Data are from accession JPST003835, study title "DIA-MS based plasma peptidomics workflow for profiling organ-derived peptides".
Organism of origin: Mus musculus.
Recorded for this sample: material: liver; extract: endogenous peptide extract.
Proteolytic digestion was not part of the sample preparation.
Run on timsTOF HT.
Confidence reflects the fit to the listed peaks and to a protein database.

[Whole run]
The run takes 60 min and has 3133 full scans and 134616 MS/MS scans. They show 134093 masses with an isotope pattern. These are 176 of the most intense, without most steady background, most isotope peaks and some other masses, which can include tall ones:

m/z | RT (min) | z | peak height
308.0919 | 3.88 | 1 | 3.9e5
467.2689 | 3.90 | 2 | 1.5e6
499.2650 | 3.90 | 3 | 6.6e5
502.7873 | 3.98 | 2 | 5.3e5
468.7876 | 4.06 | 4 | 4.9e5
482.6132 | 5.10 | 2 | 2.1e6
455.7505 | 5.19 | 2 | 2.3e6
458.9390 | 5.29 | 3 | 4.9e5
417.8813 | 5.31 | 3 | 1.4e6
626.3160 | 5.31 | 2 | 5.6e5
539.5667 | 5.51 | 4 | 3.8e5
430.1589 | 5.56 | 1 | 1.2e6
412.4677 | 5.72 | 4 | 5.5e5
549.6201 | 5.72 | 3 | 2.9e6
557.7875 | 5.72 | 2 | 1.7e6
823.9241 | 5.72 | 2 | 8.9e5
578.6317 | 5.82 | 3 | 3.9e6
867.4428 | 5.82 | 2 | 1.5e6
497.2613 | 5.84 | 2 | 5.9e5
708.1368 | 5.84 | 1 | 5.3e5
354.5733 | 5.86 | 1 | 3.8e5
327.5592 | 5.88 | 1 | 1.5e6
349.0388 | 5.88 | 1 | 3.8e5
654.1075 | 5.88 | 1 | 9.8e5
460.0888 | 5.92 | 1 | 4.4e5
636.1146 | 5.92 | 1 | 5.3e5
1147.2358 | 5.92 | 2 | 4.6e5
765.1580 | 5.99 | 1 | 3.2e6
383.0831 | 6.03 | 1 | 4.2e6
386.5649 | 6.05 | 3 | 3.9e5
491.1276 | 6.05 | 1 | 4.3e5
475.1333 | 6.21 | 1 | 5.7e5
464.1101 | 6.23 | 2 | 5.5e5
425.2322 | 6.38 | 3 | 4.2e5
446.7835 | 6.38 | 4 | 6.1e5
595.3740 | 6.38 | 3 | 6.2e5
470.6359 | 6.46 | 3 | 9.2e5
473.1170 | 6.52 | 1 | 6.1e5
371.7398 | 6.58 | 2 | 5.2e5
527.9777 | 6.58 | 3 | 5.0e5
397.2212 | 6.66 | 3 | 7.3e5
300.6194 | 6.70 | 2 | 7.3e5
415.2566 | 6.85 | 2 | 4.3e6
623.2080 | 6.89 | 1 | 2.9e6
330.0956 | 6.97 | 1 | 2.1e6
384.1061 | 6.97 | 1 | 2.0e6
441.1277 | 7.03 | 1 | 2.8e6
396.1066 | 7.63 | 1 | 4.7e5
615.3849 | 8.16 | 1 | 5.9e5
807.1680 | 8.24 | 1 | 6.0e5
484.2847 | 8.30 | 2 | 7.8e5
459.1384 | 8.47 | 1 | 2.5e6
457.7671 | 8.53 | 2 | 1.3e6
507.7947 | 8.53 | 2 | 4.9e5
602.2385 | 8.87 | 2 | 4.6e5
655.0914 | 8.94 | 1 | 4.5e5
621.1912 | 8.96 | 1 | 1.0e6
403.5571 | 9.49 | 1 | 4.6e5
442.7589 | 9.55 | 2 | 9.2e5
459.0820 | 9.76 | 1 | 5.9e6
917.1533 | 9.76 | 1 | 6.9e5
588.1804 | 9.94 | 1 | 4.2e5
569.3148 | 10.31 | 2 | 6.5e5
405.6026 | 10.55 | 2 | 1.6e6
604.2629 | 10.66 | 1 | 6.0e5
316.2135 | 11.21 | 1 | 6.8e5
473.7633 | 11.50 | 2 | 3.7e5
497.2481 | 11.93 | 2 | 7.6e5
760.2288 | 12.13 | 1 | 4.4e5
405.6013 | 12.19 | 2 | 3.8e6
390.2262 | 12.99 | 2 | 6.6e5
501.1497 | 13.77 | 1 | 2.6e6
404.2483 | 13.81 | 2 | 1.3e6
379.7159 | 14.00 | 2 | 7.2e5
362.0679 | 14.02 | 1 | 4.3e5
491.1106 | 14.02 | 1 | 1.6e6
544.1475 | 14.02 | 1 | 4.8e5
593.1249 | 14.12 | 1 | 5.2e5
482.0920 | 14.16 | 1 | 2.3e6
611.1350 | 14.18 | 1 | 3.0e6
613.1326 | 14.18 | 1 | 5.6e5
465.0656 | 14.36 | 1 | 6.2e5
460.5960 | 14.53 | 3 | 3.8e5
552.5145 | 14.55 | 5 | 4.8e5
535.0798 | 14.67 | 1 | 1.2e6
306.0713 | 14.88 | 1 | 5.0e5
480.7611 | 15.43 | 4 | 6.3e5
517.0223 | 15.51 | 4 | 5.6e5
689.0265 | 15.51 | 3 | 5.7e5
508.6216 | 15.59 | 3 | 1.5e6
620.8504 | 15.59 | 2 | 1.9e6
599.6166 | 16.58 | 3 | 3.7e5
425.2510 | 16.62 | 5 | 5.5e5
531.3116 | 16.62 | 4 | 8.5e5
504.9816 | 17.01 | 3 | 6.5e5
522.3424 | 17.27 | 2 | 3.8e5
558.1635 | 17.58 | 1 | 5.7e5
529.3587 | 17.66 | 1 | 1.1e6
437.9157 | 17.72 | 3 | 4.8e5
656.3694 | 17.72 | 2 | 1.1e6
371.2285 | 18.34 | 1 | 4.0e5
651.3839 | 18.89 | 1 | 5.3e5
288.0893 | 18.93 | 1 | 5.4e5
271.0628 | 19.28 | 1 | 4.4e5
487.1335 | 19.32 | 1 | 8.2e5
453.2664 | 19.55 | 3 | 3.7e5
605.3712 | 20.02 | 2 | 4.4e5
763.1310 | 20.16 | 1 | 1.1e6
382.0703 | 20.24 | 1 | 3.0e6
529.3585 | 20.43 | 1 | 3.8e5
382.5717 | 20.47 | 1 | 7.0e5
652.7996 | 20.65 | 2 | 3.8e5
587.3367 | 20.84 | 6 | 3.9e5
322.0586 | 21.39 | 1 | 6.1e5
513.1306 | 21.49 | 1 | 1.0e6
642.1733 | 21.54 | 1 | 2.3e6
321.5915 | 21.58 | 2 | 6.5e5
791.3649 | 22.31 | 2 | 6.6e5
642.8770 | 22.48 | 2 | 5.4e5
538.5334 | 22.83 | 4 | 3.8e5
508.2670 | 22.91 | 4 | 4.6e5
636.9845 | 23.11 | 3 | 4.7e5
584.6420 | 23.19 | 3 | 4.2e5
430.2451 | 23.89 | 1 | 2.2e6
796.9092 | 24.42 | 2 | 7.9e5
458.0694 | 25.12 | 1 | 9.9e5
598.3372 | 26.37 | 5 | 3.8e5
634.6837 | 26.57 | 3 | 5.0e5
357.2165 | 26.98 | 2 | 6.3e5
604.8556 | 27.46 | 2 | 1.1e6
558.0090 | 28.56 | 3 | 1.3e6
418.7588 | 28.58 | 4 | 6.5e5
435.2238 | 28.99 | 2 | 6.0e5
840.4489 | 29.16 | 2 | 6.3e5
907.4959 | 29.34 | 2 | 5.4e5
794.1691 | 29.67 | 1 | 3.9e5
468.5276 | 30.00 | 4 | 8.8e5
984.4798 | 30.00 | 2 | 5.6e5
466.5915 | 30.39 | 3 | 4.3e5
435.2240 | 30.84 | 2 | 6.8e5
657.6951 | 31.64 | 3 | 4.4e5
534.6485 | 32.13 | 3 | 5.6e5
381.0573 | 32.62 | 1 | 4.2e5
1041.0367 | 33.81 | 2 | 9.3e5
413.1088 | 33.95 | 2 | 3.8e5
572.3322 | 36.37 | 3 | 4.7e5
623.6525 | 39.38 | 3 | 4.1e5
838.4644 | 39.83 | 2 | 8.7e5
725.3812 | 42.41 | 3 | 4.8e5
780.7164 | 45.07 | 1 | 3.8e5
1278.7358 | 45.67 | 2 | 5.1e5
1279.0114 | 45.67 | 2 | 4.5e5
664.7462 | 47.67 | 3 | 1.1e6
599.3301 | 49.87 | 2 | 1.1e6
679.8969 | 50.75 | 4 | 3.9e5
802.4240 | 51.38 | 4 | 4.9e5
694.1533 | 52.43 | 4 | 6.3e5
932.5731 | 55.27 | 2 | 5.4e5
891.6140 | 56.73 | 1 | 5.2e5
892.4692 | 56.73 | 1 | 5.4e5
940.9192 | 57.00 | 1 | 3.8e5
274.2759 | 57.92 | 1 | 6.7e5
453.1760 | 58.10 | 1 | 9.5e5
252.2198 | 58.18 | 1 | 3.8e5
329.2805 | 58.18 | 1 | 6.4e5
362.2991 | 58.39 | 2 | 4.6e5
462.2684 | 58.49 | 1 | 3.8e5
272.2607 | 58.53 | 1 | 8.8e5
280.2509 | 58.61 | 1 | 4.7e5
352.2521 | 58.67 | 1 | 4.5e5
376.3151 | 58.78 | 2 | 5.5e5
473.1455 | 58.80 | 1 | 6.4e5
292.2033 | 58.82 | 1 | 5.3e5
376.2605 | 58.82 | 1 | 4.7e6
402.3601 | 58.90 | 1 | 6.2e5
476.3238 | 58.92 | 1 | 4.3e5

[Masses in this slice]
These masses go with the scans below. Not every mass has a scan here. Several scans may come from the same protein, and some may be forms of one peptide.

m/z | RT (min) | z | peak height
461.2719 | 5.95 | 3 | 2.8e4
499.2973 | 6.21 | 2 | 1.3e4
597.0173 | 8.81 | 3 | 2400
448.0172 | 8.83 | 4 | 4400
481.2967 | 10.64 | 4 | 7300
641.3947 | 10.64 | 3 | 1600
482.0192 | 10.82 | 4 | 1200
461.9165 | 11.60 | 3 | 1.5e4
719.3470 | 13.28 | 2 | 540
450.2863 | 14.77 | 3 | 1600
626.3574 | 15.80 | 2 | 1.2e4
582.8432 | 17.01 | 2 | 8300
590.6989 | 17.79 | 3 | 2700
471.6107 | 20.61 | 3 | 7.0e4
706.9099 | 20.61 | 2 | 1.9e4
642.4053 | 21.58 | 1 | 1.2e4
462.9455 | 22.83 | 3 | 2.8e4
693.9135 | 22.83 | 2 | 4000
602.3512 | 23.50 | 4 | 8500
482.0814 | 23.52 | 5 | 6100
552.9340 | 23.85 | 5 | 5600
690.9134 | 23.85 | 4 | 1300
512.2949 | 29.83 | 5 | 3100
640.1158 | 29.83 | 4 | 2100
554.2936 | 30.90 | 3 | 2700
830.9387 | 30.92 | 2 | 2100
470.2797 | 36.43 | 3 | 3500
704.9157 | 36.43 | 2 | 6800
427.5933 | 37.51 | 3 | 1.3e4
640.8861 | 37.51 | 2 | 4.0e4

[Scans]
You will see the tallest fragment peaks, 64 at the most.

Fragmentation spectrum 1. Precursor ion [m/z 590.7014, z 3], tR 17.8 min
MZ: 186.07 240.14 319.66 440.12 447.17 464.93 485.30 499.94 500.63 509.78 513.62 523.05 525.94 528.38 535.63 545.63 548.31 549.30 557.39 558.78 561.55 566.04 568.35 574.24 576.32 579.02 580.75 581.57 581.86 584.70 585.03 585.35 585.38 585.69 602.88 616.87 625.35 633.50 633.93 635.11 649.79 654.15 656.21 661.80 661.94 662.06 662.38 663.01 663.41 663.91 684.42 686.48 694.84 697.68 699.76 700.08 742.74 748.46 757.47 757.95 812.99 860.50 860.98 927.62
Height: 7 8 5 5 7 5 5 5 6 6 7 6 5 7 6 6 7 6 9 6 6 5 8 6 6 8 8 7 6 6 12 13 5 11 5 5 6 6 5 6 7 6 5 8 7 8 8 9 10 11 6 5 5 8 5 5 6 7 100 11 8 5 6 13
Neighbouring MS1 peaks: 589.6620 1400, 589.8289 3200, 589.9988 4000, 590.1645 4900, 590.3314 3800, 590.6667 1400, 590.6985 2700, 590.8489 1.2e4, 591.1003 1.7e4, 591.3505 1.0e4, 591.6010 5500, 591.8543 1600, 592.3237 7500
Best hit: KQPTIFQNKKRVLLG, probability 80%
Assigned peaks: 557.39: y5, 568.35: b5, 584.70: parent-H2O+++, 585.03: parent-NH3+++, 748.46: y13-H2O++, 757.47: y13++, 812.99: y14-NH3++, 927.62: y8

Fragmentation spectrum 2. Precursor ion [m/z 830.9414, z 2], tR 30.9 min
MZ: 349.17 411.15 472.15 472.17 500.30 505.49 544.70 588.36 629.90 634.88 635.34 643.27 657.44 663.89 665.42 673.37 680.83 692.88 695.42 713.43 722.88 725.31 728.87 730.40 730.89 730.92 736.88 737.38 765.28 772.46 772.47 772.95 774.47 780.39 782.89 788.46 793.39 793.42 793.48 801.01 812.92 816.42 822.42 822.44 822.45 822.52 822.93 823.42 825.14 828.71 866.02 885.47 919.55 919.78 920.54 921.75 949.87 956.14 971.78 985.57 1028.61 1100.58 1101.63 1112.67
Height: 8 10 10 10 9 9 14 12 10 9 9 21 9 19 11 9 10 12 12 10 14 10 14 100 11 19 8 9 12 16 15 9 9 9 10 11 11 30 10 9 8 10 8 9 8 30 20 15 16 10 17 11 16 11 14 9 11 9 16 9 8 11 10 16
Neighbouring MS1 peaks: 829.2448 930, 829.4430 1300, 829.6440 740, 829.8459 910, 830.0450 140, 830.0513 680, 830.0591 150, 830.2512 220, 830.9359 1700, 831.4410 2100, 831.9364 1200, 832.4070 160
Best hit: SNPENTVFDAKRLIG, probability 99%
Assigned peaks: 411.15: b4-NH3, 643.27: b6, 657.44: y6, 673.37: y12-NH3++, 725.31: b7-NH3, 730.40: y13++, 736.88: b13++, 737.38: b13++ isotope, 772.47: y7, 793.42: b14++, 822.42: parent-NH3++, 919.55: y8, 1101.63: y10-H2O

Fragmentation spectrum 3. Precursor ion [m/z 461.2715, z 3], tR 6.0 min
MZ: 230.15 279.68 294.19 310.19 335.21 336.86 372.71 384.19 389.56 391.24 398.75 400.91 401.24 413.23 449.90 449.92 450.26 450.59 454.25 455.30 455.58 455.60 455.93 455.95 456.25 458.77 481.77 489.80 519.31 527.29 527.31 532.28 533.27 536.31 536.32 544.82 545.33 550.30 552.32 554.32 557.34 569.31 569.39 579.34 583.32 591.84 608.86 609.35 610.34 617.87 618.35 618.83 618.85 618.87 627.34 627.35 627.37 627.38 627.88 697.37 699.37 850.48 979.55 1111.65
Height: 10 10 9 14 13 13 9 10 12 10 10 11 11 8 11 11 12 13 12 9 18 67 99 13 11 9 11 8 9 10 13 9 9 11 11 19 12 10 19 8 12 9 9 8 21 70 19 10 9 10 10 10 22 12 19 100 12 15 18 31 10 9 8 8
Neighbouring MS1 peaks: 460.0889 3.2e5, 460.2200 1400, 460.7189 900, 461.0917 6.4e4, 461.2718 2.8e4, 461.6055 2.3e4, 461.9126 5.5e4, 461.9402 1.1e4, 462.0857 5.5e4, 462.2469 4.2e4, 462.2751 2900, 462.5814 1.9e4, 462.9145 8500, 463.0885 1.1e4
Best hit: KAAGTKKQFQKF, probability 99%
Assigned peaks: 294.19: y2, 398.75: b8-NH3++, 413.23: y6++, 455.60: parent-NH3+++, 455.93: parent-NH3+++ isotope, 532.28: internal-KQFQ, 544.82: b10++, 557.34: b6, 569.31: y4, 583.32: y10-NH3++, 591.84: y10++, 608.86: b11++, 618.35: y11-H2O++, 618.85: y11-NH3++, 627.35: y11++, 697.37: y5

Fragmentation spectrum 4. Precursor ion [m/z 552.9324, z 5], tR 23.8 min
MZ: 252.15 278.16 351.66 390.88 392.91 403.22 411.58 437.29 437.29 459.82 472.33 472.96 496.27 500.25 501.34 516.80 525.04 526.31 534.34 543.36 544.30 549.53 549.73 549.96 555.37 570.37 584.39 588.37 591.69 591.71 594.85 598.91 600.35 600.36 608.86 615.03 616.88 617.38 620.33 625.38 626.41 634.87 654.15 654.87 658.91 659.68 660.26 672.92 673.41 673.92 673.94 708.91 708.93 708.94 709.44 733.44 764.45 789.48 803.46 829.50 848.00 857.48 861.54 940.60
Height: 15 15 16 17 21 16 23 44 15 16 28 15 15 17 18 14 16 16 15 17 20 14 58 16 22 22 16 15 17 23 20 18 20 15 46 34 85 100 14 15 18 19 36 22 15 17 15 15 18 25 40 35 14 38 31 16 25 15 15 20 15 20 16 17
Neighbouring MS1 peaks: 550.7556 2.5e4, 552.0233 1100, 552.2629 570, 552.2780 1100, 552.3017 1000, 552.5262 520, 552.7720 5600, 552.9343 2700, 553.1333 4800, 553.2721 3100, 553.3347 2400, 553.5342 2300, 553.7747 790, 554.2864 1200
Best hit: ILKRNLYSDLQALGSKVKAQKKKM, probability 90%
Assigned peaks: 278.16: y2, 472.96: y13+++, 534.34: y4, 549.53: parent-NH3^5, 588.37: y10++, 591.69: y16+++, 600.35: b10-NH3++, 608.86: b10++, 616.88: y11++, 673.41: y12++, 708.94: y13++, 733.44: y6, 764.45: y14-NH3++, 829.50: y15++, 861.54: y7

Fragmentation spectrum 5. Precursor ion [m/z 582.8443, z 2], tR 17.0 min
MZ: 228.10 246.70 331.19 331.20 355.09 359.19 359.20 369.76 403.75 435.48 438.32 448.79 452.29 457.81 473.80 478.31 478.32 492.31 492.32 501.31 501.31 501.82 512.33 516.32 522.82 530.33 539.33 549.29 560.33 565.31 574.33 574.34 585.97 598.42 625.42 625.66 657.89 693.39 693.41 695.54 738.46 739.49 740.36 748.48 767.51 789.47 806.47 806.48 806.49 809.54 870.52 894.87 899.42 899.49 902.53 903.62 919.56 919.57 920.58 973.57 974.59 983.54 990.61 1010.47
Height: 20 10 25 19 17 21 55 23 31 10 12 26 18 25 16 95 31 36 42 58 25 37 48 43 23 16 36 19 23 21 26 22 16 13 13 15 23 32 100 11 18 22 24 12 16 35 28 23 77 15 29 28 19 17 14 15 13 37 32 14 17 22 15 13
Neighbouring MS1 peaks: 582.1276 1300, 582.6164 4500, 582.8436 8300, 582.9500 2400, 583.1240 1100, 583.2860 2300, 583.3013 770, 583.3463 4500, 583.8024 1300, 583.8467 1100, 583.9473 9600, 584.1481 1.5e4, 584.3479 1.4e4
Best hit: SSAILKRNLY, probability 99%
Assigned peaks: 228.10: b3-H2O, 331.20: a4, 359.19: b4, 403.75: y6++, 492.31: b9++, 512.33: internal-LKRN, 539.33: y9++, 565.31: y4, 574.33: parent-NH3++, 693.41: y5, 738.46: b7-H2O, 789.47: y6-NH3, 806.48: y6, 870.52: b8, 902.53: y7-NH3, 919.57: y7, 973.57: y8-NH3, 990.61: y8

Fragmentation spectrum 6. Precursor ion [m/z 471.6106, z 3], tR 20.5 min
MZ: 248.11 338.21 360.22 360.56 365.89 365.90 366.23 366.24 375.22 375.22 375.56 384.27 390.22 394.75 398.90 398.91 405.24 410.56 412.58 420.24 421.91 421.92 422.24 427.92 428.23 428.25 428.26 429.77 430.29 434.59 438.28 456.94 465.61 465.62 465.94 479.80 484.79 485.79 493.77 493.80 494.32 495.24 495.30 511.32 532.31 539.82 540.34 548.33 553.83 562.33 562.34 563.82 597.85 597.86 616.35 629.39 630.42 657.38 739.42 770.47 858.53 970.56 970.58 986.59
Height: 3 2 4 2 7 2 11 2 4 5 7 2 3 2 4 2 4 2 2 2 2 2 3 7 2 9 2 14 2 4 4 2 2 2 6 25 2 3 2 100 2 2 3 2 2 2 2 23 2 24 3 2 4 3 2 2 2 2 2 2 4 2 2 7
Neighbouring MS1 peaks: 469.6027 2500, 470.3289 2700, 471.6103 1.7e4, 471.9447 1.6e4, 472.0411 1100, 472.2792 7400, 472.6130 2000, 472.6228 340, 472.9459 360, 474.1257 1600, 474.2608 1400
Best hit: RIRTFLAQHASL, probability 90%
Assigned peaks: 429.77: b7++, 465.61: parent-H2O+++, 484.79: b8-H2O++, 493.80: b8++, 562.33: b9++, 597.85: b10++, 657.38: b5-NH3, 739.42: y7, 770.47: b6-NH3, 858.53: b7, 986.59: b8

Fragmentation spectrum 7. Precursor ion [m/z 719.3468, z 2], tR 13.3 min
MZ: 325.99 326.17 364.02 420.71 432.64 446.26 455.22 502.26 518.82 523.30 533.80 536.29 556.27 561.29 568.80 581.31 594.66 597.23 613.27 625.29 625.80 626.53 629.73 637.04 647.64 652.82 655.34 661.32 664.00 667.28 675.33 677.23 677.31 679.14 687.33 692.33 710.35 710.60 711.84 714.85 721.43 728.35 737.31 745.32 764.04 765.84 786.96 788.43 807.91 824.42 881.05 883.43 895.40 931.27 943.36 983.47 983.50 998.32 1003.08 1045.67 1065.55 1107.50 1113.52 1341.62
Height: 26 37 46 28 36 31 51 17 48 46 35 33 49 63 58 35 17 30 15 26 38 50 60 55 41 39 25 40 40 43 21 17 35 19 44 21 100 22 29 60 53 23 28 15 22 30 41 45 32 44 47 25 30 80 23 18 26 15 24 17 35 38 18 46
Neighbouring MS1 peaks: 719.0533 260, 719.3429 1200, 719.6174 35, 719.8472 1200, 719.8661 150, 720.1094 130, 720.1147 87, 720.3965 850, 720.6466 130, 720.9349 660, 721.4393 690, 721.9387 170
Best hit: PEVETTAEPGHTVA, probability 90%
Assigned peaks: 326.17: b3, 455.22: b4, 556.27: b5, 581.31: y6, 625.29: b12++, 625.80: b12++ isotope, 692.33: y7-H2O, 710.35: y7, 728.35: b7, 983.47: y10

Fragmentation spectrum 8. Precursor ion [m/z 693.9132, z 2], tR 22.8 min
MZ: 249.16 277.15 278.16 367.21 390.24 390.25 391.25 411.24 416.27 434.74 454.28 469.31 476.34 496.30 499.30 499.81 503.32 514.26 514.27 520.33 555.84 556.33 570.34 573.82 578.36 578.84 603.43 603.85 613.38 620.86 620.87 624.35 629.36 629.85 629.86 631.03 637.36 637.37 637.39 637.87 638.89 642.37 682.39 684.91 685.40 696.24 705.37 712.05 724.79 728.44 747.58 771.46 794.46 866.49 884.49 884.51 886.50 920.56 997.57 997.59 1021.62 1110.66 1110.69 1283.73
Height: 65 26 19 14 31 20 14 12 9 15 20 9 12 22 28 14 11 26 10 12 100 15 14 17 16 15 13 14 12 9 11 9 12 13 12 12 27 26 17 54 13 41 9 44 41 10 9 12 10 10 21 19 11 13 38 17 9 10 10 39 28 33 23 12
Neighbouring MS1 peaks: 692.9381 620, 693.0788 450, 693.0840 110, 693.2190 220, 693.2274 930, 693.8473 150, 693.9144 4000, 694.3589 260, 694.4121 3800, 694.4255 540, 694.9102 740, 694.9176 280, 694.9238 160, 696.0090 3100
Best hit: IYLLNKKFYGK, probability 99%
Assigned peaks: 249.16: a2, 277.15: b2, 390.24: b3, 499.30: y8++, 503.32: b4, 514.27: y4, 555.84: y9++, 620.86: b10++, 637.37: y10++, 642.37: y5, 684.91: parent-H2O++, 685.40: parent-NH3++, 728.44: b6-NH3, 884.49: y7, 997.59: y8, 1110.66: y9

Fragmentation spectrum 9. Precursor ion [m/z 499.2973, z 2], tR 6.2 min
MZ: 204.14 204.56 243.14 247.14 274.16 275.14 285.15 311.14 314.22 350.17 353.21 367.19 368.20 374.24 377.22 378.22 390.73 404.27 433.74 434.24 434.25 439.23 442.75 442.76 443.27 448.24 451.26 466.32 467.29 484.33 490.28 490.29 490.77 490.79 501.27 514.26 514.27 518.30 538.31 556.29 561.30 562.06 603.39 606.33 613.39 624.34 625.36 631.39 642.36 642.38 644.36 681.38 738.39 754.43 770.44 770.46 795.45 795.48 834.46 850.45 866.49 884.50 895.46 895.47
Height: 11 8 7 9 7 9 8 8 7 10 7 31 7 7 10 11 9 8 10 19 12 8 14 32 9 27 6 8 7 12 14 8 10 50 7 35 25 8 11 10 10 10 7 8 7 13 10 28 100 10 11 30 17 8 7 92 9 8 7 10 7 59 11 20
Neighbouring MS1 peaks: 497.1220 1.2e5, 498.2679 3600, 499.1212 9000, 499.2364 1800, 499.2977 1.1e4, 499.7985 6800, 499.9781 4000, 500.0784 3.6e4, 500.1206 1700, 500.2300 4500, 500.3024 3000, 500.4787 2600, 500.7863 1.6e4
Against scan 8, this peptide measures about 389.23 Da lighter. The peaks in common include scan 8's y4, y5 and y7. Moved by the same mass, divided by the ion's charge: that scan's y10++ to 442.76 (y7++ here).
Best hit: LNKKFYGK, probability 99%
Assigned peaks: 204.14: y2, 243.14: internal-NK, 350.17: y3-NH3, 367.19: y3, 377.22: y6-NH3++, 404.27: internal-KKF, 434.24: y7-NH3++, 442.76: y7++, 466.32: b4-H2O, 467.29: b4-NH3, 484.33: b4, 490.29: parent-H2O++, 490.79: parent-NH3++, 514.26: y4, 613.39: b5-H2O, 631.39: b5, 642.36: y5, 770.46: y6, 834.46: b7-NH3, 884.50: y7

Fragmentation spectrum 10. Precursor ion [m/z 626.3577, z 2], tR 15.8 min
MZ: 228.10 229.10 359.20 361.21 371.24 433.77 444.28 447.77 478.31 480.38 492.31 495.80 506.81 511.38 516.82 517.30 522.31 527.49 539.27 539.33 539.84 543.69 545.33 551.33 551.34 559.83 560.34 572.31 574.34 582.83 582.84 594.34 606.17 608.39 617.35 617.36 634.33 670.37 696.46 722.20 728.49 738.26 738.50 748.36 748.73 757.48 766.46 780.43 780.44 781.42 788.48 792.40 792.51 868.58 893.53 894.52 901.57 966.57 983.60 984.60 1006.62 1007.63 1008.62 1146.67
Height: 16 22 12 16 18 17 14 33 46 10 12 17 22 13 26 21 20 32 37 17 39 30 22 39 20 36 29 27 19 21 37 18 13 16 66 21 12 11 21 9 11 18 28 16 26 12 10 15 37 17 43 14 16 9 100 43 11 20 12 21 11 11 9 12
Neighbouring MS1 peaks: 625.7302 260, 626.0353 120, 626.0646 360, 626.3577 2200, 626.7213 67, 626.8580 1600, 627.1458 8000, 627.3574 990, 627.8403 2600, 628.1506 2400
Against scan 5, the neutral mass is about 87.03 Da heavier. The peaks in common include that scan's b4 and b9++. Moved by the same mass, divided by the ion's charge: scan 5's y5 to 780.44 (y6 here), y6 to 893.53 (y7 here), y7 to 1006.62 (y8 here), y9++ to 582.84 (y10++ here).
Best hit: SSAILKRNLYS, probability 99%
Assigned peaks: 228.10: b3-H2O, 359.20: b4, 492.31: b9++, 511.38: internal-ILKR, 539.33: y9++, 574.34: y10-NH3++, 582.84: y10++, 617.36: parent-H2O++, 780.44: y6, 893.53: y7, 983.60: b9, 1006.62: y8, 1007.63: y8 isotope, 1146.67: b10

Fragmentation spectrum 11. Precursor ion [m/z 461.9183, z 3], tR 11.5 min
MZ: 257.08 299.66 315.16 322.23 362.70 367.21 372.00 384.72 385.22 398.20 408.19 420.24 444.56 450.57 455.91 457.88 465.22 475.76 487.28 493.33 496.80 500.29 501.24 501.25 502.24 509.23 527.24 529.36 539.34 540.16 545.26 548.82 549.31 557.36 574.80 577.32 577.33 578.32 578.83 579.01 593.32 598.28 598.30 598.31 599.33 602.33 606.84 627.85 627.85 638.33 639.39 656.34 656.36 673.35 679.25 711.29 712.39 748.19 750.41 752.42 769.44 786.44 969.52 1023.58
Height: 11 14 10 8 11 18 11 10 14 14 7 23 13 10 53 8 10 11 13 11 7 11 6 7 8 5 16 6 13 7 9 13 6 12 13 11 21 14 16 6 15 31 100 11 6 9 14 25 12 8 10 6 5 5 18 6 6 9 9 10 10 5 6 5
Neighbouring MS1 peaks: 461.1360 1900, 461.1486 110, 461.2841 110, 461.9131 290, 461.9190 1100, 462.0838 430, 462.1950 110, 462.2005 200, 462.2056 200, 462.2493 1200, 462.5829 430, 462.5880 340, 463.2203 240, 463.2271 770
Best hit: ETGKEKLPRYY, probability 99%
Assigned peaks: 384.72: b7-H2O++, 398.20: b4-H2O, 420.24: y6++, 455.91: parent-H2O+++, 475.76: y7-H2O++, 501.24: y3, 527.24: b5-H2O, 545.26: b5, 548.82: y8++, 577.32: y9++, 593.32: b10-NH3++, 598.30: y4, 627.85: y10++, 673.35: b6, 786.44: b7

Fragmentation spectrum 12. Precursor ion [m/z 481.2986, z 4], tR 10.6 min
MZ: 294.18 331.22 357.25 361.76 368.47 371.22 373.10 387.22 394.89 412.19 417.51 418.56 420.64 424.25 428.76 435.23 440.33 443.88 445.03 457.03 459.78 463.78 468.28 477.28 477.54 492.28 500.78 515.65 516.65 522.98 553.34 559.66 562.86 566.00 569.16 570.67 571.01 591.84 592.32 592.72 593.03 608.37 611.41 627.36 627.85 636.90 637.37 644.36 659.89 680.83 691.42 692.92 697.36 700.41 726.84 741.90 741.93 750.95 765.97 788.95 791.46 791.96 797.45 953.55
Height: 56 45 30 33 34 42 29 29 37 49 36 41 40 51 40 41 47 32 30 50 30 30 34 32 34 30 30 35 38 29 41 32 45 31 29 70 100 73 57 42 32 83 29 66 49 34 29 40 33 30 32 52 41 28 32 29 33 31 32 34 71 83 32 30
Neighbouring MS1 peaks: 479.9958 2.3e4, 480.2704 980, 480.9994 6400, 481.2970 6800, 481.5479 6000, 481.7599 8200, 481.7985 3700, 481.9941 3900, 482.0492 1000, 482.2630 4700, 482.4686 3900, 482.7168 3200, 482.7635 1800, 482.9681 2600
Relative to scan 3, this peptide measures about 540.37 Da heavier. Recurring here: that scan's y2, y5, y10++ and y11++.
Best hit: VLKVTKAAGTKKQFQKF, probability 99%
Assigned peaks: 294.18: y2, 371.22: y9+++, 394.89: y10+++, 440.33: b4, 477.28: y7++, 570.67: y15+++, 571.01: y15+++ isotope, 591.84: y10++, 608.37: y16+++, 627.36: y11++, 697.36: y5, 741.93: y13++, 750.95: b14++, 791.46: y14++, 953.55: y7

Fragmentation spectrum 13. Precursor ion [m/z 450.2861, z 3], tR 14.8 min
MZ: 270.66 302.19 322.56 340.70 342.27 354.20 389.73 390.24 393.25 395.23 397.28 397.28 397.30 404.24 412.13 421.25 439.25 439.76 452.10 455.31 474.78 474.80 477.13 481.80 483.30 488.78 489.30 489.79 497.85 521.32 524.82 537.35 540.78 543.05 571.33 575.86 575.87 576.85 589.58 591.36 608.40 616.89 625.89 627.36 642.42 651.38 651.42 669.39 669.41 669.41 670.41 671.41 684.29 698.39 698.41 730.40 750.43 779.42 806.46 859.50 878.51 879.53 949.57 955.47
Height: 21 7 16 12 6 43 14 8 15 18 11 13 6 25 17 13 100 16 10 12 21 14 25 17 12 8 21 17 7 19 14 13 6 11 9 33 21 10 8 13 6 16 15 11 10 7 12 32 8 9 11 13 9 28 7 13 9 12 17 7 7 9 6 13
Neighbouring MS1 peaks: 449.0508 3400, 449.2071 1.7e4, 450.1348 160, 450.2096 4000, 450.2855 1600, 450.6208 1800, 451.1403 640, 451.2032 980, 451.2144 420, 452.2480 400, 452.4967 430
Best hit: VVARGVSHAVLLK, probability 99%
Assigned peaks: 397.28: internal-AVLL, 421.25: internal-HAVL, 439.25: b9++, 455.31: a5, 483.30: b5, 488.78: b10++, 575.86: y11++, 669.41: b7, 806.46: b8

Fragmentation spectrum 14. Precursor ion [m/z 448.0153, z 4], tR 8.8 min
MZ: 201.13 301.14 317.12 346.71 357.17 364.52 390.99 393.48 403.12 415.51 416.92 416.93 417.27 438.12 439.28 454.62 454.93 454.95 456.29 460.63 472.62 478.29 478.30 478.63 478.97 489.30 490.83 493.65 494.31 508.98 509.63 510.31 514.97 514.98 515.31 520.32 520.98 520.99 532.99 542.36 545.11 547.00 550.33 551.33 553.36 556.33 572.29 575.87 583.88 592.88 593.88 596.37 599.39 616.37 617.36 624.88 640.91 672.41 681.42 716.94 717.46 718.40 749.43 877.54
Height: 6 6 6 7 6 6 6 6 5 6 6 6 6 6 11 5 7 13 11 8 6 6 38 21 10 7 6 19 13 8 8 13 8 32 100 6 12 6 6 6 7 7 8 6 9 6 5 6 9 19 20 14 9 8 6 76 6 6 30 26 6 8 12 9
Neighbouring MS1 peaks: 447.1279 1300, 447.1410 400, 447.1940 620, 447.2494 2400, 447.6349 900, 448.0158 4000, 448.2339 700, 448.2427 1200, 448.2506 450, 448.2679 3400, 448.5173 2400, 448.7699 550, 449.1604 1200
Best hit: DLQALGSKVKAQKKKM[Oxidation], probability 99%
Assigned peaks: 201.13: a2, 357.17: b3, 390.99: y14++++, 416.92: y11+++, 454.62: y12+++, 478.30: y13+++, 520.98: y14+++, 550.33: y4, 556.33: b11++, 592.88: y11-CH4SO++, 596.37: y10++, 616.37: y11-NH3++, 624.88: y11++, 672.41: y12-H2O++, 681.42: y12++, 716.94: y13++, 749.43: y6, 877.54: y7

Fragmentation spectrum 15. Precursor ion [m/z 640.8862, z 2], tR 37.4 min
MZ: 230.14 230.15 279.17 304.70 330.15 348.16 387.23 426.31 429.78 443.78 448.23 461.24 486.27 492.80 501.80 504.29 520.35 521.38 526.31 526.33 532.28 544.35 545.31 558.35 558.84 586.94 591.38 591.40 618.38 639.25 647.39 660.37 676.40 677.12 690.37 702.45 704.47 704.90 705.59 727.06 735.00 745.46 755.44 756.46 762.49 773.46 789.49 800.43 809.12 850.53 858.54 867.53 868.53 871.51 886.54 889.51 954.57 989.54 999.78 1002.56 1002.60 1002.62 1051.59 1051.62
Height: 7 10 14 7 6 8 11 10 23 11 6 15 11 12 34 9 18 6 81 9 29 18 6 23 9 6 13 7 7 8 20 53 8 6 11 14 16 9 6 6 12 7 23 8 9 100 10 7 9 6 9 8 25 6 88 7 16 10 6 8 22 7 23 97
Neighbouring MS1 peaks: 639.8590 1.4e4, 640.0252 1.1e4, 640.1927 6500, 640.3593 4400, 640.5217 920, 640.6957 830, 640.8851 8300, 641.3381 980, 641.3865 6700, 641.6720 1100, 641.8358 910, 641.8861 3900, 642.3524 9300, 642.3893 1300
Best hit: TKPSYLAKLIF, probability 99%
Assigned peaks: 230.15: b2, 279.17: y2, 348.16: internal-PSY, 426.31: internal-LAKL, 461.24: internal-PSYL, 492.80: b9-H2O++, 501.80: b9++, 520.35: y4, 526.31: y9++, 532.28: internal-PSYLA, 558.35: b10++, 591.38: y5, 660.37: internal-PSYLAK, 690.37: b6, 704.47: y6, 867.53: y7, 871.51: b8-H2O, 889.51: b8, 954.57: y8, 1002.60: b9, 1051.62: y9

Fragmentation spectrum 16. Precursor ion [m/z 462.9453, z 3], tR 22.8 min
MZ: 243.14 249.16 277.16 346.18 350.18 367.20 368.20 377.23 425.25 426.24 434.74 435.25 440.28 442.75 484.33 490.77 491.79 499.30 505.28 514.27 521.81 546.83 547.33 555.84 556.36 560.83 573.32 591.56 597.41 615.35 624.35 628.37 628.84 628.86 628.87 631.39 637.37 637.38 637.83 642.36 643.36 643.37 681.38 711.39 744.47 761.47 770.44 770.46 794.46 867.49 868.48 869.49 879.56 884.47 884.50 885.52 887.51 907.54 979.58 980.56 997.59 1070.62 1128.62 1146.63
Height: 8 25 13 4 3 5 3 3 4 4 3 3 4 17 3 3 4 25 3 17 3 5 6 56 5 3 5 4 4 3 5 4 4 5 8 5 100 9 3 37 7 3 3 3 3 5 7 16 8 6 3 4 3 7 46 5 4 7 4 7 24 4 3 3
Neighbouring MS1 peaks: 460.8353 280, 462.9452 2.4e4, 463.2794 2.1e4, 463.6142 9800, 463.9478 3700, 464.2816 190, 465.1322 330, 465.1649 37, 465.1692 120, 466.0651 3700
The same neutral mass as scan 8, in a different charge state and at about the same time. Shared peaks include that scan's b2, y4, y5, y7, y8, y8++, y9++ and y10++.
Best hit: IYLLNKKFYGK, probability 99%
Assigned peaks: 243.14: internal-NK, 249.16: a2, 277.16: b2, 367.20: y3, 425.25: y10+++, 442.75: y7++, 484.33: internal-LNKK, 499.30: y8++, 514.27: y4, 547.33: y9-NH3++, 555.84: y9++, 628.86: y10-NH3++, 637.37: y10++, 642.36: y5, 770.46: y6, 884.50: y7, 980.56: y8-NH3, 997.59: y8

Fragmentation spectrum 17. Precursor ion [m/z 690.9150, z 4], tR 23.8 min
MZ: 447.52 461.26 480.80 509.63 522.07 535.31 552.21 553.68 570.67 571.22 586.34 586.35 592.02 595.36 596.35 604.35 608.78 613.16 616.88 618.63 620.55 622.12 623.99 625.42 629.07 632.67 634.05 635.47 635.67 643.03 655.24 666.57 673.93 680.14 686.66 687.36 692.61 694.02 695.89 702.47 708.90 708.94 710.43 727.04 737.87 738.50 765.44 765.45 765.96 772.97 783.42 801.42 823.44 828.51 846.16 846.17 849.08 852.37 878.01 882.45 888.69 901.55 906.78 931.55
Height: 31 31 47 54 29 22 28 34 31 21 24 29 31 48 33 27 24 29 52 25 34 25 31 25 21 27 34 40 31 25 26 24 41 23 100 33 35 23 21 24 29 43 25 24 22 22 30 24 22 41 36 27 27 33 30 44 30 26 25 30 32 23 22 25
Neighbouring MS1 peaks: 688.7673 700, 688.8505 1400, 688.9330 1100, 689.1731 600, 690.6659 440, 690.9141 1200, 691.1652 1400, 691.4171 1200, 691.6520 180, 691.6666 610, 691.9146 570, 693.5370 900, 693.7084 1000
Best hit: ILKRNLYSDLQALGSKVKAQKKKM, probability 90%
Assigned peaks: 480.80: y8++, 616.88: y11++, 625.42: b5, 634.05: b17+++, 686.66: parent-NH3++++, 708.94: y13++, 738.50: b6, 772.97: y14++, 828.51: b22+++, 878.01: y16-H2O++, 901.55: b7

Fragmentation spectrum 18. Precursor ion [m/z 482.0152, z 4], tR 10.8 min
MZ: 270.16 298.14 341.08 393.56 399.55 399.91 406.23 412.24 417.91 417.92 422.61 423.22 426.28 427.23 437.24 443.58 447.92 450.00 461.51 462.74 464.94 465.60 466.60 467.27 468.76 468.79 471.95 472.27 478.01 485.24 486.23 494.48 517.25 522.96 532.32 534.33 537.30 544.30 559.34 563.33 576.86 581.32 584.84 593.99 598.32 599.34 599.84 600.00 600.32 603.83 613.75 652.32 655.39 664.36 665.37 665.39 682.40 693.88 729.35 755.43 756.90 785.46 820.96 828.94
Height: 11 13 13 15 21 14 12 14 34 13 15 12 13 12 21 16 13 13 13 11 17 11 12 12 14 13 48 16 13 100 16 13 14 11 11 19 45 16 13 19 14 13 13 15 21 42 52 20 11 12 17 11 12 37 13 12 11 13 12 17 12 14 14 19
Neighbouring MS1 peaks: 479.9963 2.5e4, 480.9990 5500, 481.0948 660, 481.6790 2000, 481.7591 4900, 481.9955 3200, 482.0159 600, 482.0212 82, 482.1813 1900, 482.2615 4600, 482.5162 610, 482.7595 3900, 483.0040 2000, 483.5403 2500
Best hit: [Acetyl]-SSVKRNPKKEMISELH, probability 99%
Assigned peaks: 298.14: b3-H2O, 406.23: b7++, 485.24: y4, 534.33: b9++, 537.30: y13+++, 598.32: y5, 599.34: y15+++, 664.36: b11++, 729.35: y6, 828.94: b14++

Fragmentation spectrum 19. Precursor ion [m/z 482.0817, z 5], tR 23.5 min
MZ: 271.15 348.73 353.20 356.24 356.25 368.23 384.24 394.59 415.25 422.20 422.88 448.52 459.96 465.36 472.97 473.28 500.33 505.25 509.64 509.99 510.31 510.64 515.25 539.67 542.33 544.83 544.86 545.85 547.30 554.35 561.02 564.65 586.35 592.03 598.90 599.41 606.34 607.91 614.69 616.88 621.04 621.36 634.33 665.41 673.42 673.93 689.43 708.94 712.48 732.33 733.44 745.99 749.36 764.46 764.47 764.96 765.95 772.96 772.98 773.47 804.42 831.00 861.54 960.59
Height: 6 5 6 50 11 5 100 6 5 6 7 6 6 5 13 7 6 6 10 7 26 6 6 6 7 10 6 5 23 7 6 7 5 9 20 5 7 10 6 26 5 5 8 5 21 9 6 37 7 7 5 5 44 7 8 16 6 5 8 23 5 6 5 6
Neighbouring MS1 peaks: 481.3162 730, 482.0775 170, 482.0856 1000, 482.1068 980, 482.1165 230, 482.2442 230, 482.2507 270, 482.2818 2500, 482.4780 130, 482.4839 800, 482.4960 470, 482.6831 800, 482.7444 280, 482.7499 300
Against scan 4, the neutral mass is about 354.25 Da lighter. Recurring here: scan 4's y6, y7, y11++, y12++, y13++ and y13+++.
Best hit: RNLYSDLQALGSKVKAQKKKM, probability 99%
Assigned peaks: 271.15: b2, 356.24: a3, 384.24: b3, 472.97: y13+++, 544.86: y9++, 547.30: b4, 606.34: a5, 616.88: y11++, 634.33: b5, 673.42: y12++, 708.94: y13++, 732.33: b6-NH3, 733.44: y6, 749.36: b6, 764.46: y14-NH3++, 772.96: y14++, 861.54: y7, 960.59: y8

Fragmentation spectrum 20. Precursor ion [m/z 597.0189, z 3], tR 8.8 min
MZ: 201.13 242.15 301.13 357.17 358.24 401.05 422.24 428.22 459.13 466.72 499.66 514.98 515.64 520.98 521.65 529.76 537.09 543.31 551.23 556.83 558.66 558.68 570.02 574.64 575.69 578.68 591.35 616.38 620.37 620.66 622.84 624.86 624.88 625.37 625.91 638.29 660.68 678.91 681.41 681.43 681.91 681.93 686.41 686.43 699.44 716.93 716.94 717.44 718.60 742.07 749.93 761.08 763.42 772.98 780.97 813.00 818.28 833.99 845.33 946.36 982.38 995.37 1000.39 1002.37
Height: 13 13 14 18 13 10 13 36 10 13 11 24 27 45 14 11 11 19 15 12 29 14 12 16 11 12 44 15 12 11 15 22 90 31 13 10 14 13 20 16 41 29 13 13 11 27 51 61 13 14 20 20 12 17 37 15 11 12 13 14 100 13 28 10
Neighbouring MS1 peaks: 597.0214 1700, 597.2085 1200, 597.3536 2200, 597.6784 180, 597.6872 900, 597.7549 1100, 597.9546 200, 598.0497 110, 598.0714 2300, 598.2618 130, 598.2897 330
The same neutral mass as scan 14, in a different charge state and at about the same time. Shared peaks include scan 14's b3, y11++, y12++, y13++ and y14+++.
Best hit: DLQALGSKVKAQKKKM[Oxidation], probability 90%
Assigned peaks: 357.17: b3, 358.24: y3-CH4SO, 422.24: y3, 428.22: b4, 520.98: y14+++, 558.68: y15+++, 575.69: parent-CH4SO+++, 591.35: parent-NH3+++, 620.37: b12++, 624.88: y11++, 681.41: y12++, 716.94: y13++, 717.44: y13++ isotope, 780.97: y14++

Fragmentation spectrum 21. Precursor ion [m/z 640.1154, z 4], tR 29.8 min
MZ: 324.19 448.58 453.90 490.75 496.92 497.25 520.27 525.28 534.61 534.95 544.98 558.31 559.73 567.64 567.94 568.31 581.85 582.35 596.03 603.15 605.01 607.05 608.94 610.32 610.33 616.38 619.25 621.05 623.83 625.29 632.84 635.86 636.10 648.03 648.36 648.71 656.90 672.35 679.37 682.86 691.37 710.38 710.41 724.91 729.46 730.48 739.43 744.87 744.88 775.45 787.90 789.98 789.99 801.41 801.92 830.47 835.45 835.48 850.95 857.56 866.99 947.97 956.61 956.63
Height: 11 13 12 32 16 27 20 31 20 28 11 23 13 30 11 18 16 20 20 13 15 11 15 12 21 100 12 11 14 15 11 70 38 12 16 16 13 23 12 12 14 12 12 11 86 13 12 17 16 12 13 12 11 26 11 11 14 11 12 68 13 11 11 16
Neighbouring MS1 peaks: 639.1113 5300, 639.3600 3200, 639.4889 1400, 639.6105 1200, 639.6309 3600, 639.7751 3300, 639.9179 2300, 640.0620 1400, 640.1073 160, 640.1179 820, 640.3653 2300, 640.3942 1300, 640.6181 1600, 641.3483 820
Best hit: RLRYFEDHKNEIVKIQSLLR, probability 90%
Assigned peaks: 453.90: b10+++, 490.75: b7++, 496.92: b11+++, 497.25: b11+++ isotope, 534.61: b12+++, 567.64: b13+++, 610.33: b14+++, 616.38: y5, 635.86: parent-NH3++++, 648.03: b15+++, 648.36: b15+++ isotope, 656.90: y11++, 729.46: y6, 744.87: b11++, 801.41: b12++, 850.95: b13++, 857.56: y7, 956.63: y8

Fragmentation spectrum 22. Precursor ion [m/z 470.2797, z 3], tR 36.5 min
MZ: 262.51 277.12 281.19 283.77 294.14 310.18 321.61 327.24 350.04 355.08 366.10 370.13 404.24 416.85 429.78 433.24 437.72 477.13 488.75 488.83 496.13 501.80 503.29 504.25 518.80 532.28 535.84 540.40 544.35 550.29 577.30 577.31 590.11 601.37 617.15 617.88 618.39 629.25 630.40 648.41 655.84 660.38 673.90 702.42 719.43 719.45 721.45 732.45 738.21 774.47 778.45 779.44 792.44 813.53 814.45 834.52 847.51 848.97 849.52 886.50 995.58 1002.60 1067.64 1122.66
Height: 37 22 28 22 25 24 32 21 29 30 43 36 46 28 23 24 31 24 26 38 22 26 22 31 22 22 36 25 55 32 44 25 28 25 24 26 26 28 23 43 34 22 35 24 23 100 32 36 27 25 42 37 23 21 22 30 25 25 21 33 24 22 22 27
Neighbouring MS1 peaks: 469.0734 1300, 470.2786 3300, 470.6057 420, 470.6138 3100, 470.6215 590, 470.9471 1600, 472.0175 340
Compared with scan 15, this peptide measures about 128.06 Da heavier. Shared peaks include that scan's b9 and b9++. Shifted by that mass: scan 15's y4 to 648.41 (y5 here), y5 to 719.45 (y6 here), y7 to 995.58 (y8 here).
Best hit: TKPSYLAKLIFQ, probability 99%
Assigned peaks: 277.12: y2-NH3, 294.14: y2, 310.18: b3-NH3, 501.80: b9++, 503.29: y4-NH3, 577.30: b5, 648.41: y5, 702.42: y6-NH3, 719.45: y6, 995.58: y8, 1002.60: b9

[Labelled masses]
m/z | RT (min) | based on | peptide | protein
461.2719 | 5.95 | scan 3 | KAAGTKKQFQKF | Rps11
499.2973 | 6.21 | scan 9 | LNKKFYGK | Iqgap2 (or a close relative)
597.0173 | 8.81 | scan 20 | DLQALGSKVKAQKKKM[Oxidation] | Retsat
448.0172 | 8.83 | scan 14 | DLQALGSKVKAQKKKM[Oxidation] | Retsat
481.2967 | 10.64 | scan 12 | VLKVTKAAGTKKQFQKF | Rps11
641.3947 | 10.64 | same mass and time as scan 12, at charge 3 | VLKVTKAAGTKKQFQKF | Rps11
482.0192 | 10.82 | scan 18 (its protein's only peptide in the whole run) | [Acetyl]-SSVKRNPKKEMISELH | Nudt12 (rests on one peptide)
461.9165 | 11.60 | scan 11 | ETGKEKLPRYY | Rps11
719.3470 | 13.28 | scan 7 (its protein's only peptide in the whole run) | PEVETTAEPGHTVA | Ptcd1 (rests on one peptide)
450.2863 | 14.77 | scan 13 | VVARGVSHAVLLK | Retsat
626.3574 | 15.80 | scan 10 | SSAILKRNLYS | Retsat
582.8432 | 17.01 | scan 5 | SSAILKRNLY | Retsat
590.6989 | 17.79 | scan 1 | KQPTIFQNKKRVLLG (uncertain) | Rps11, if the peptide is right
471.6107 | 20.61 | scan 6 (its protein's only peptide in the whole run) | RIRTFLAQHASL | Eny2 (rests on one peptide)
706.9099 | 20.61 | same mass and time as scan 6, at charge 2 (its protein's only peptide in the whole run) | RIRTFLAQHASL | Eny2 (rests on one peptide)
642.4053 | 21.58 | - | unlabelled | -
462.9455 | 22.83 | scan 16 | IYLLNKKFYGK | Iqgap2
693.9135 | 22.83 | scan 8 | IYLLNKKFYGK | Iqgap2
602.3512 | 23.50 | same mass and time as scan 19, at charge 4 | RNLYSDLQALGSKVKAQKKKM | Retsat
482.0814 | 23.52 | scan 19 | RNLYSDLQALGSKVKAQKKKM | Retsat
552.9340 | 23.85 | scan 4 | ILKRNLYSDLQALGSKVKAQKKKM | Retsat
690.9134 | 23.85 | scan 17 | ILKRNLYSDLQALGSKVKAQKKKM | Retsat
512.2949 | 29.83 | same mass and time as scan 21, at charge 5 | RLRYFEDHKNEIVKIQSLLR | Iqgap2
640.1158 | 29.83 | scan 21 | RLRYFEDHKNEIVKIQSLLR | Iqgap2
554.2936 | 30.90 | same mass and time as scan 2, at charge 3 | SNPENTVFDAKRLIG | Hspa5
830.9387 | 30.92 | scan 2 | SNPENTVFDAKRLIG | Hspa5
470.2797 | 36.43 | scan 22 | TKPSYLAKLIFQ | Iqgap2
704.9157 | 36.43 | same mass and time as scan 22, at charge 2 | TKPSYLAKLIFQ | Iqgap2
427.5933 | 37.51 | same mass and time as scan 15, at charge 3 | TKPSYLAKLIF | Iqgap2
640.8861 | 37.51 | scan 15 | TKPSYLAKLIF | Iqgap2

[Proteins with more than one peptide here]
- Scans 3, 11 and 12: 3 peptides of Small ribosomal subunit protein uS17 (Rps11, P62281). These scans cover residues 27-37 and 142-158 of its 158 residues. Scan 1 may belong here too.
- Scans 4, 5, 10, 13, 14, 17, 19 and 20: 6 peptides of All-trans-retinol 13,14-reductase (Retsat, Q64FW2). These scans cover residues 199-211 and 583-609 of its 609 residues.
- Scans 8, 9, 15, 16, 21 and 22: 5 peptides of Ras GTPase-activating-like protein IQGAP2 (Iqgap2, Q3UQ44). These scans cover residues 743-762, 894-905 and 1565-1575 of its 1575 residues. 1 of the peptides could also come from a close relative.